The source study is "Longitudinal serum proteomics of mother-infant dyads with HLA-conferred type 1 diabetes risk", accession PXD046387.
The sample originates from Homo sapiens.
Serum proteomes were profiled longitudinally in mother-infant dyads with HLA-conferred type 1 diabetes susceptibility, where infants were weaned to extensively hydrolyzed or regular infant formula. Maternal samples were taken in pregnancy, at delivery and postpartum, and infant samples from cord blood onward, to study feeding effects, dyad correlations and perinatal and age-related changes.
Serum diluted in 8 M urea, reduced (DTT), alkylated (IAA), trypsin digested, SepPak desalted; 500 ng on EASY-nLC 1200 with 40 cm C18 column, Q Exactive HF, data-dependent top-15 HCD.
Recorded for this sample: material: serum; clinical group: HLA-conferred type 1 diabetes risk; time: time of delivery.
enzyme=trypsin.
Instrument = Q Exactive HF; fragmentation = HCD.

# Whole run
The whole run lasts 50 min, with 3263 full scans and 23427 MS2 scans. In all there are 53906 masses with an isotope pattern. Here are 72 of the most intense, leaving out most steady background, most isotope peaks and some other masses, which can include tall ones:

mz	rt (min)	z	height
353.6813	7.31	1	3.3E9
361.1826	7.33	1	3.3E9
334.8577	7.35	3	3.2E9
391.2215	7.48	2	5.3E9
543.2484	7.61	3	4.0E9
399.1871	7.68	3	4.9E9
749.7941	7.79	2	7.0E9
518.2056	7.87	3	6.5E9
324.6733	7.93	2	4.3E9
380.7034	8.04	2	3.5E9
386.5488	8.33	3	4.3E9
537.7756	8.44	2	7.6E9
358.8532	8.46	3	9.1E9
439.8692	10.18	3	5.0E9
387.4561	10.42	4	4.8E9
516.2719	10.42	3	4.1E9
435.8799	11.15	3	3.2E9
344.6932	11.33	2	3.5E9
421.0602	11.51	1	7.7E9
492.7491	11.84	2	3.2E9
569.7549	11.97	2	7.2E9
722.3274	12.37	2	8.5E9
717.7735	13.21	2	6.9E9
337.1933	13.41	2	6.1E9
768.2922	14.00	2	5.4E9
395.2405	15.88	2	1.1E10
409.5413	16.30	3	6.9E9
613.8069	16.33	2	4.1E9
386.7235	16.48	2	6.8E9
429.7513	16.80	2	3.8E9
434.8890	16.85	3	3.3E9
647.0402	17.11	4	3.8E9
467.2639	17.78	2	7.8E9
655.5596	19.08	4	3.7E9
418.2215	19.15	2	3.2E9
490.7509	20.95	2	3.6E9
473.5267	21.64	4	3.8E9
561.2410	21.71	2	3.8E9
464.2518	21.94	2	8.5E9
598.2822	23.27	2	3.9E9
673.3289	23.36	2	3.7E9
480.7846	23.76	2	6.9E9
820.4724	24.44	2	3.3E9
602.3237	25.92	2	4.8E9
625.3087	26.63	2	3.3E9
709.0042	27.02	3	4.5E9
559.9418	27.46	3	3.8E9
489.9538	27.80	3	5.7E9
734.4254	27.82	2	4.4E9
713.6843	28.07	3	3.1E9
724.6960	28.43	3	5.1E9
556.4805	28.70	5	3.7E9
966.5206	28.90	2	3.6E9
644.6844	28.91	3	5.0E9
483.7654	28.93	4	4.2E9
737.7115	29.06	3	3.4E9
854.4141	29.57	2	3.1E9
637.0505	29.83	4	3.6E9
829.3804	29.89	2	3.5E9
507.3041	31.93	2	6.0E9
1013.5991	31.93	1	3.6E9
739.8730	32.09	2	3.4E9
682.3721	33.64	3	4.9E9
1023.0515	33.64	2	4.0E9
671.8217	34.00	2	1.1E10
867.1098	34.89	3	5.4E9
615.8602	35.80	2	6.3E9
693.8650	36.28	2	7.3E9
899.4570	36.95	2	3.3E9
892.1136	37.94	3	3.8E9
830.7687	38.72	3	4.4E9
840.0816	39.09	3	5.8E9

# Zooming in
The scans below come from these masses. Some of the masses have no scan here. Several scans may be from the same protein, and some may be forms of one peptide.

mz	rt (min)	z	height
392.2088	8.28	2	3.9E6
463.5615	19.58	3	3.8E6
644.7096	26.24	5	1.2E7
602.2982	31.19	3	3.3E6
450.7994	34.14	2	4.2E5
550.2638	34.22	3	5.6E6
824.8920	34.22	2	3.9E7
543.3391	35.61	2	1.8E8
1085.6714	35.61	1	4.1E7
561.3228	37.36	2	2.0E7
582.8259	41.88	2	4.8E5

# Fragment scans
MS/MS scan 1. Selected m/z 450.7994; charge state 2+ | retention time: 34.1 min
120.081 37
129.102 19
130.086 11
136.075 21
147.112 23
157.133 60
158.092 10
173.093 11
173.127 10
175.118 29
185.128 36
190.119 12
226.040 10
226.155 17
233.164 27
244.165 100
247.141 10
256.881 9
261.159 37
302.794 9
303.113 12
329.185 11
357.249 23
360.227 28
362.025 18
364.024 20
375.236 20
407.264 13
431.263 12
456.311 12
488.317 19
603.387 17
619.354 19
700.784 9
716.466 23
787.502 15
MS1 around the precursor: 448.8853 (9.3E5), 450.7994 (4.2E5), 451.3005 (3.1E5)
Assignment: LALFVLPK (high)
From: Thyroxine-binding globulin (SERPINA7, P05543) (or a close relative)
Assigned peaks:
120.081	imm F
129.102	y1-H2O
130.086	y1-NH3
147.112	y1
157.133	a2
185.128	b2
226.155	y2-H2O
233.164	int LF-CO
244.165	y2
261.159	int LF
357.249	y3
360.227	int LFV
431.263	int ALFV
456.311	y4
603.387	y5
716.466	y6
787.502	y7

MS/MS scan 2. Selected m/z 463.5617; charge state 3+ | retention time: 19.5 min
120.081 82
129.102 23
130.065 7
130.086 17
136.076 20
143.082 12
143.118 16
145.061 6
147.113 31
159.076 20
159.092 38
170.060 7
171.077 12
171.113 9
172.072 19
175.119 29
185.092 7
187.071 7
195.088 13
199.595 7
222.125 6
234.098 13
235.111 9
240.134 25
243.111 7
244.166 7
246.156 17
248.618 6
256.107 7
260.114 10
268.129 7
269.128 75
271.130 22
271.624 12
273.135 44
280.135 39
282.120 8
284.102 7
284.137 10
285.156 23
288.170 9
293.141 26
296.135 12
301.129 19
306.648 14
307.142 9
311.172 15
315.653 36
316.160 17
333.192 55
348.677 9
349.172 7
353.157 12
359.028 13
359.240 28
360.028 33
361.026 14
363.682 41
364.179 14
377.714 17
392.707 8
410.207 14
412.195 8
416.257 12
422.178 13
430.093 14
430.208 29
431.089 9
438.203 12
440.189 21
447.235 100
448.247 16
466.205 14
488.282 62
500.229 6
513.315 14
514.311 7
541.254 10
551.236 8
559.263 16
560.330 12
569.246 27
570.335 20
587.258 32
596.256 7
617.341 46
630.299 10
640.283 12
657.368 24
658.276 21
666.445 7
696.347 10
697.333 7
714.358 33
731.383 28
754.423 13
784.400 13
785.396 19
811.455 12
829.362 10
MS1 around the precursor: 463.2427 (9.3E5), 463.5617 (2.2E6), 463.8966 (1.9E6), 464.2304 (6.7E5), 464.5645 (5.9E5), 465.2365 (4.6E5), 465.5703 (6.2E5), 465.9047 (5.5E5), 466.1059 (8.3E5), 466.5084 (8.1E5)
Assignment: GTHGSFANGINWK (high)
From: Ficolin-2 (FCN2, Q15485)
Assigned peaks:
120.081	imm F
129.102	y1-H2O
130.086	y1-NH3
147.113	y1
159.076	b2
159.092	imm W
243.111	int ANG
282.120	int HGS
285.156	int NGI
296.135	b3
333.192	y2
353.157	b4
412.195	a5
422.178	b5-H2O
430.208	y3-NH3
440.189	b5
447.235	y3
559.263	a6
569.246	b6-H2O
587.258	b6
617.341	y5
640.283	b7-H2O
714.358	y6-NH3
731.383	y6
785.396	y7-NH3
829.362	b9

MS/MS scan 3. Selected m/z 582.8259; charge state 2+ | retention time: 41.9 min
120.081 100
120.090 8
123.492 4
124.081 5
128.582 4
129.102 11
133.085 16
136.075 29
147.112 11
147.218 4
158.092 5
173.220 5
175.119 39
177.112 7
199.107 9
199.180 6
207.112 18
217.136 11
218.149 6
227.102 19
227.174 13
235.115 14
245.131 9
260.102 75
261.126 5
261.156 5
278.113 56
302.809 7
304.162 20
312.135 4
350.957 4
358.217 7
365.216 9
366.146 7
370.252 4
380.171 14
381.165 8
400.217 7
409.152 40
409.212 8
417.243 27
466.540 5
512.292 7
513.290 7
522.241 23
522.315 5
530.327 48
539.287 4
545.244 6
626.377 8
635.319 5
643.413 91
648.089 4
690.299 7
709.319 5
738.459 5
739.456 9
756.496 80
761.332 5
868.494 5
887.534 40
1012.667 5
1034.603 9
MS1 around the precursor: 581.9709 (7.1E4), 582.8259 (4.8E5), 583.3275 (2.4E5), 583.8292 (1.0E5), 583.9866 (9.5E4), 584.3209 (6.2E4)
Assignment: (carb)-SFMLLILER (fairly high)
From: Thyroxine-binding globulin (SERPINA7, P05543)
Assigned peaks:
120.081	imm F
158.092	y1-NH3
175.119	y1
199.180	int LL-CO
217.136	int ML-CO
227.174	int LL
245.131	int ML
260.102	b2-H2O
278.113	b2
304.162	y2
358.217	int MLL
400.217	y3-NH3
409.152	b3
417.243	y3
522.241	b4
530.327	y4
635.319	b5
643.413	y5
756.496	y6
887.534	y7
1034.603	y8

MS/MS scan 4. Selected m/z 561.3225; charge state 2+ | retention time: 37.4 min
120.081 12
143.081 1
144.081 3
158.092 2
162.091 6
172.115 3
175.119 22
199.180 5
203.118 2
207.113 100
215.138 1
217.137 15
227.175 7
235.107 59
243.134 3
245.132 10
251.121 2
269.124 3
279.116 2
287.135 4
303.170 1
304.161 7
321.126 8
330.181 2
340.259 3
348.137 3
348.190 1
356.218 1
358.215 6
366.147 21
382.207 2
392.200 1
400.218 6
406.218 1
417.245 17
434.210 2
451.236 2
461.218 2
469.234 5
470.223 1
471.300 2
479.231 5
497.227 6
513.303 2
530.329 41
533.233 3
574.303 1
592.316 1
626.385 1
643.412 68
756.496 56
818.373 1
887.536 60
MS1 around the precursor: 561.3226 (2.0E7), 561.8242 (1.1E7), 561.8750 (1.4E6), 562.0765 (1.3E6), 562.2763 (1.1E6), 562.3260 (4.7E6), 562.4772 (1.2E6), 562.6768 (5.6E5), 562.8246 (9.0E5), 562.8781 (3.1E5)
Against scan 3, this peptide measures about 43.01 Da lighter. The peaks in common include scan 3's y1, y2, y3, y4, y5, y6 and y7. Moved by the same mass: that scan's b2 to 235.107, b3 to 366.147, b4 to 479.231, b5 to 592.316.
Assignment: SFMLLILER (high)
From: Thyroxine-binding globulin (SERPINA7, P05543)
Assigned peaks:
120.081	imm F
158.092	y1-NH3
175.119	y1
199.180	int LL-CO
207.113	a2
215.138	int LE-CO
217.137	int ML-CO
227.175	int LL
235.107	b2
243.134	int LE
245.132	int ML
251.121	int FM-CO
279.116	int FM
287.135	y2-NH3
304.161	y2
340.259	int LLI
348.137	b3-H2O
356.218	int ILE
358.215	int MLL
366.147	b3
392.200	int FML
400.218	y3-NH3
417.245	y3
451.236	a4
461.218	b4-H2O
471.300	int MLLI
479.231	b4
513.303	y4-NH3
530.329	y4
574.303	b5-H2O
592.316	b5
626.385	y5-NH3
643.412	y5
756.496	y6
887.536	y7

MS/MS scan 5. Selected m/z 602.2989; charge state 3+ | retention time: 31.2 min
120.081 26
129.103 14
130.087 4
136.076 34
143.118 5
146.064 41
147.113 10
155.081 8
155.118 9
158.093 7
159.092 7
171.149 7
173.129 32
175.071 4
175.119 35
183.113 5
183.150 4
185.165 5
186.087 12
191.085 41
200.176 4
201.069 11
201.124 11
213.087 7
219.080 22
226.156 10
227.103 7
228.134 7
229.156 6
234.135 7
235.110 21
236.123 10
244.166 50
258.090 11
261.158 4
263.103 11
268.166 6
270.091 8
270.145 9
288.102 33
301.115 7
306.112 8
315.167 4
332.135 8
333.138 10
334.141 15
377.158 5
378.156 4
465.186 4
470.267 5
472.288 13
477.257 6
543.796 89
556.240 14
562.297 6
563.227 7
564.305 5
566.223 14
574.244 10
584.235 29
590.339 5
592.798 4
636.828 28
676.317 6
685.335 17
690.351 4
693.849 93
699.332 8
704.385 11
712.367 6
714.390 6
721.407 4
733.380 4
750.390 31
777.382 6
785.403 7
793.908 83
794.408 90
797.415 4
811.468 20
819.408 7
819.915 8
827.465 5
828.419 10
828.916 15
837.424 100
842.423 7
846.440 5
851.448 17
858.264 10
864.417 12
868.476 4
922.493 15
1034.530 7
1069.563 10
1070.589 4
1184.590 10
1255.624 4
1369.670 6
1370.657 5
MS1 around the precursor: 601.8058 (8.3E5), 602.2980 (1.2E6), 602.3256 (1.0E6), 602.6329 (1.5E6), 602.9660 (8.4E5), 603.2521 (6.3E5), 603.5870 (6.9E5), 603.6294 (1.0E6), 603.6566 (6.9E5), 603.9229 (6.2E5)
Assignment: MSSINADFAFNLYRR (high)
From: Thyroxine-binding globulin (SERPINA7, P05543)
Assigned peaks:
120.081	imm F
136.076	imm Y
158.093	y1-NH3
173.129	int SI-CO
175.071	int SS
175.119	y1
183.113	int SI-H2O
186.087	int NA
191.085	a2
201.069	b2-H2O
201.124	int SI
219.080	b2
228.134	int IN
235.110	int DF-CO
263.103	int DF
288.102	b3-H2O
301.115	int NAD
306.112	b3
315.167	int SIN
334.141	int ADF
477.257	y3-NH3
543.796	y8++
590.339	y4-NH3
592.798	y9-NH3++
636.828	y10++
685.335	y11-NH3++
693.849	y11++
704.385	y5-NH3
721.407	y5
750.390	y12++
793.908	y13++
794.408	y13++ 13C
828.419	y14-H2O++
828.916	y14-NH3++
837.424	y14++
851.448	y6-NH3
868.476	y6
922.493	y7-NH3
1069.563	y8-NH3
1184.590	y9-NH3
1255.624	y10-NH3
1369.670	y11-NH3
Likely also present: IPGIFELGISSQSDRGK/3 at m/z 601.99, with y1 147.113, b3 268.166, y5 562.297, y6 690.351, y7 777.382, b8 827.465, y8 864.417, y10 1034.530

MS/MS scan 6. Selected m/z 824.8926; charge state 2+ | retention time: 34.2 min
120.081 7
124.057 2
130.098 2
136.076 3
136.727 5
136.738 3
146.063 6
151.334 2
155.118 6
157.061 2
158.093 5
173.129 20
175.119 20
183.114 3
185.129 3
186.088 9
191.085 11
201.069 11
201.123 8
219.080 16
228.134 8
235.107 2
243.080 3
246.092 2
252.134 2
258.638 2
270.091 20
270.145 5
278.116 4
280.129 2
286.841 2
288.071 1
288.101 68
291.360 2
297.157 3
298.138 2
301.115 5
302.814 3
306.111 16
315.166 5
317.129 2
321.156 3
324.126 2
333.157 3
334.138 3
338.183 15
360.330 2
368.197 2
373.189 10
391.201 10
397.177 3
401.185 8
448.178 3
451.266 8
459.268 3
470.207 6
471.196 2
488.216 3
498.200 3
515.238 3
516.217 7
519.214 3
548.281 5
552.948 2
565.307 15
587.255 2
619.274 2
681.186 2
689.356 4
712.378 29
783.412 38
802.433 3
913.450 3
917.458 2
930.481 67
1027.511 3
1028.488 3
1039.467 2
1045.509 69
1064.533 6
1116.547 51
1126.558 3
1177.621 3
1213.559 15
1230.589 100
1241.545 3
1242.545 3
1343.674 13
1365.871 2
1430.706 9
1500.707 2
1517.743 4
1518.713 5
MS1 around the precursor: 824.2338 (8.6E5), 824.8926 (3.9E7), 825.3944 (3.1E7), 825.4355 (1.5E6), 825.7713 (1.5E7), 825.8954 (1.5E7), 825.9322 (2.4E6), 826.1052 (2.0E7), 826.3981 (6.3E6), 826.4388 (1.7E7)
Compared with scan 5, this peptide measures about 156.10 Da lighter. The peaks in common include that scan's b2, b3 and y1. Moved by the same mass: scan 5's y5 to 565.307 (y4 here), y6 to 712.378 (y5 here).
Assignment: MSSINADFAFNLYR (high)
From: Thyroxine-binding globulin (SERPINA7, P05543)
Assigned peaks:
120.081	imm F
136.076	imm Y
158.093	y1-NH3
173.129	int SI-CO
175.119	y1
183.114	int SI-H2O
186.088	int NA
191.085	a2
201.069	b2-H2O
201.123	int SI
219.080	b2
228.134	int IN
278.116	a3
288.101	b3-H2O
297.157	int SIN-H2O
301.115	int NAD
306.111	b3
315.166	int SIN
321.156	y2-NH3
333.157	int AFN
334.138	int ADF
338.183	y2
401.185	b4-H2O
451.266	y3
516.217	b5-NH3
548.281	y4-NH3
565.307	y4
587.255	b6-NH3
712.378	y5
783.412	y6
913.450	y7-NH3
930.481	y7
1028.488	y8-NH3
1045.509	y8
1116.547	y9
1213.559	y10-NH3
1230.589	y10
1343.674	y11
1430.706	y12
1500.707	y13-NH3
1517.743	y13
Likely also present: AITPPHPASQANIIFDITEGNLR/3 at m/z 825.77, with b2 185.129, y4 459.268, y6 689.356, y9 1064.533, y10 1177.621

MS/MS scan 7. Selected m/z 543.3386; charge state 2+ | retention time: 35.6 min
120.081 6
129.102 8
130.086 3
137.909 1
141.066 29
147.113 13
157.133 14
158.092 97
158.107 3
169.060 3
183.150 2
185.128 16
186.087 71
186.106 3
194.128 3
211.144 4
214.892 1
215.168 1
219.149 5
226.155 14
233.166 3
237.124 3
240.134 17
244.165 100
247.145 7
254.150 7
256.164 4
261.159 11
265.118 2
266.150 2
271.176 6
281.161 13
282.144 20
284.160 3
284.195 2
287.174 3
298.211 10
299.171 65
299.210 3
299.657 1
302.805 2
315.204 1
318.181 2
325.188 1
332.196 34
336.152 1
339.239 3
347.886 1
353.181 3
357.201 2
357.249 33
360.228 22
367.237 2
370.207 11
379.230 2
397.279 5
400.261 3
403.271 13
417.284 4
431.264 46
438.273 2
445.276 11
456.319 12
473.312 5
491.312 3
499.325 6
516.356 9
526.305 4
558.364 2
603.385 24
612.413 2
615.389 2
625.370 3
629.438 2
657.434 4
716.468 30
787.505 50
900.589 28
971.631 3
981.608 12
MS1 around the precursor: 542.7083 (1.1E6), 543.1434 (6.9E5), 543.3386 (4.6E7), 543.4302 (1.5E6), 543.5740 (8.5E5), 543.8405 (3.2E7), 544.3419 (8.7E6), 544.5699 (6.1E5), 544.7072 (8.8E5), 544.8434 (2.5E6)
Compared with scan 1, the neutral mass is about 185.08 Da heavier. Recurring here: scan 1's y1, y2, y3, y4, y5, y6 and y7. Moved by the same mass: scan 1's b2 to 370.207 (b4 here).
Assignment: NALALFVLPK (high)
From: Thyroxine-binding globulin (SERPINA7, P05543)
Assigned peaks:
120.081	imm F
129.102	y1-H2O
130.086	y1-NH3
147.113	y1
157.133	int AL-CO
158.092	a2
169.060	b2-NH3
183.150	int LP-CO
185.128	int AL
186.087	b2
211.144	int LP
219.149	int FV-CO
226.155	y2-H2O
233.166	int LF-CO
244.165	y2
247.145	int FV
256.164	int ALA
261.159	int LF
271.176	a3
281.161	b3-H2O
282.144	b3-NH3
298.211	int LAL
299.171	b3
332.196	int ALF
339.239	y3-H2O
353.181	b4-NH3
357.249	y3
360.228	int LFV
370.207	b4
431.264	int ALFV
456.319	y4
473.312	int LFVL
603.385	y5
716.468	y6
787.505	y7
900.589	y8
971.631	y9

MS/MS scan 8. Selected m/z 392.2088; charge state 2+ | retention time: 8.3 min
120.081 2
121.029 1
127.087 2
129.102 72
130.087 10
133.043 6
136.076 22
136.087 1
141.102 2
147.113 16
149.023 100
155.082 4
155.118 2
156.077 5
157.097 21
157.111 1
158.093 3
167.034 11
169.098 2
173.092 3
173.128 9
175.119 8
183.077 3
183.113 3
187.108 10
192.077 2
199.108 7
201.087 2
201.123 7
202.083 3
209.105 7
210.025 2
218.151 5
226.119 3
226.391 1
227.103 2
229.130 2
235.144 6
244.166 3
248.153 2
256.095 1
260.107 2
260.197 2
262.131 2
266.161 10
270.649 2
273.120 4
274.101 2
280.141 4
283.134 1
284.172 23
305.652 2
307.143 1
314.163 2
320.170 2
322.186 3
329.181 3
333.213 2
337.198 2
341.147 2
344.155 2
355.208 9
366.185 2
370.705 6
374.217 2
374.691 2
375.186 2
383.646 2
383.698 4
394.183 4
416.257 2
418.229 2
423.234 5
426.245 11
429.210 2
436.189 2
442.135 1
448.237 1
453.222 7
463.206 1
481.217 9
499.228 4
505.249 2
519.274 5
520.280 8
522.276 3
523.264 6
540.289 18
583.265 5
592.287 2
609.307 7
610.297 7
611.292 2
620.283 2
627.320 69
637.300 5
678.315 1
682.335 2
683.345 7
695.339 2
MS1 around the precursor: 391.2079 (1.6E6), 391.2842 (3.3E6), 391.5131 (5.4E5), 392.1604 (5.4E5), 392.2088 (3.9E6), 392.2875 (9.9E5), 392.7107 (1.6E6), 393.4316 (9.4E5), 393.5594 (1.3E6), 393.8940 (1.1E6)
Assignment: (carb)-LSNAAHK (fairly high)
From: Thyroxine-binding globulin (SERPINA7, P05543)
Assigned peaks:
129.102	a1
130.087	y1-NH3
147.113	y1
157.097	b1
202.083	int SN
209.105	int AH
226.119	b2-H2O
266.161	y2-H2O
270.649	y5++
273.120	int SNA
280.141	int AAH
284.172	y2
305.652	y6-NH3++
314.163	y6++
337.198	y3-H2O
341.147	b3-NH3
344.155	int SNAA
355.208	y3
383.698	parent-NH3++
394.183	int NAAH
426.245	y4
429.210	b4
523.264	y5-NH3
540.289	y5
609.307	y6-H2O
610.297	y6-NH3
620.283	b6-NH3
627.320	y6
637.300	b6

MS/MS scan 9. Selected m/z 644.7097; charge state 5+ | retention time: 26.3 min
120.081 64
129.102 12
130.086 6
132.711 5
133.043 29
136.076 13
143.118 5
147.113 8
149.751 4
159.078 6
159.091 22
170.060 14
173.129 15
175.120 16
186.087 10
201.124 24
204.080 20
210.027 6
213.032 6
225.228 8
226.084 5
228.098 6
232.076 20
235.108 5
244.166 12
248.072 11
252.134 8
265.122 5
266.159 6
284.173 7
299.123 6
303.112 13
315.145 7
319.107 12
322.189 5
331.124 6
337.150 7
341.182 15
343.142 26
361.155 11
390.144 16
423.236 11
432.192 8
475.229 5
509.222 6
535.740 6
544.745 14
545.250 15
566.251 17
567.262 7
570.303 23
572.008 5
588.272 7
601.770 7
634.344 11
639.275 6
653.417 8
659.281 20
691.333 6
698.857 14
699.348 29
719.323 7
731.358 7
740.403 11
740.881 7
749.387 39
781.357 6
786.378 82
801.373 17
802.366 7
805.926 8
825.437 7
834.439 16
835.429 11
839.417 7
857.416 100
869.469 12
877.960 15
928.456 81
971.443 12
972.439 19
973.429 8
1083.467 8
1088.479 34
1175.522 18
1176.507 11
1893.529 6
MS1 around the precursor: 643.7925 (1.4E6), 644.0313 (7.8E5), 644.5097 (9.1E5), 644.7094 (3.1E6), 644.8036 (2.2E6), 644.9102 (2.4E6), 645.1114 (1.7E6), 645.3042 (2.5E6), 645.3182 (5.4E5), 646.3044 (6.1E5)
Assignment: MGIQHAYSENADFSGLTEDNGLKLSNAAHK with an M+1 precursor (high)
From: Thyroxine-binding globulin (SERPINA7, P05543)
Assigned peaks:
120.081	imm F
129.102	y1-H2O
130.086	y1-NH3
136.076	imm Y
147.113	y1
266.159	y2-H2O
284.173	y2
331.124	int SEN
423.236	y12+++
509.222	b9++
566.251	b10++
567.262	b5
601.770	b11++
634.344	y12++
659.281	b12++
698.857	y13++
740.403	y7
740.881	y14-NH3++
749.387	y14++
801.373	b7
805.926	y15++
825.437	y16-H2O++
834.439	y16++
877.960	y17++

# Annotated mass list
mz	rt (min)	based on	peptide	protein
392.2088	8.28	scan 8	(carb)-LSNAAHK	SERPINA7
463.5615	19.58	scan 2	GTHGSFANGINWK	FCN2
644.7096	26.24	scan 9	MGIQHAYSENADFSGLTEDNGLKLSNAAHK with an M+1 precursor	SERPINA7
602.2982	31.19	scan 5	MSSINADFAFNLYRR	SERPINA7
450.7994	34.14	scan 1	LALFVLPK	SERPINA7 (or a close relative)
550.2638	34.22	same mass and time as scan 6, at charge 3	MSSINADFAFNLYR	SERPINA7
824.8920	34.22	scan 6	MSSINADFAFNLYR	SERPINA7
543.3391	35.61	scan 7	NALALFVLPK	SERPINA7
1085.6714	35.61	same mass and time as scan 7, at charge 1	NALALFVLPK	SERPINA7
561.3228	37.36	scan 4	SFMLLILER	SERPINA7
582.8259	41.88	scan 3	(carb)-SFMLLILER	SERPINA7

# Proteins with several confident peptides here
- Scans 1, 3, 4, 5, 6, 7, 8 and 9: 7 peptides of Thyroxine-binding globulin (SERPINA7, P05543). These scans cover residues 42-56, 264-273, 323-352 and 390-398 of its 415 residues. 1 of the peptides could also come from a close relative.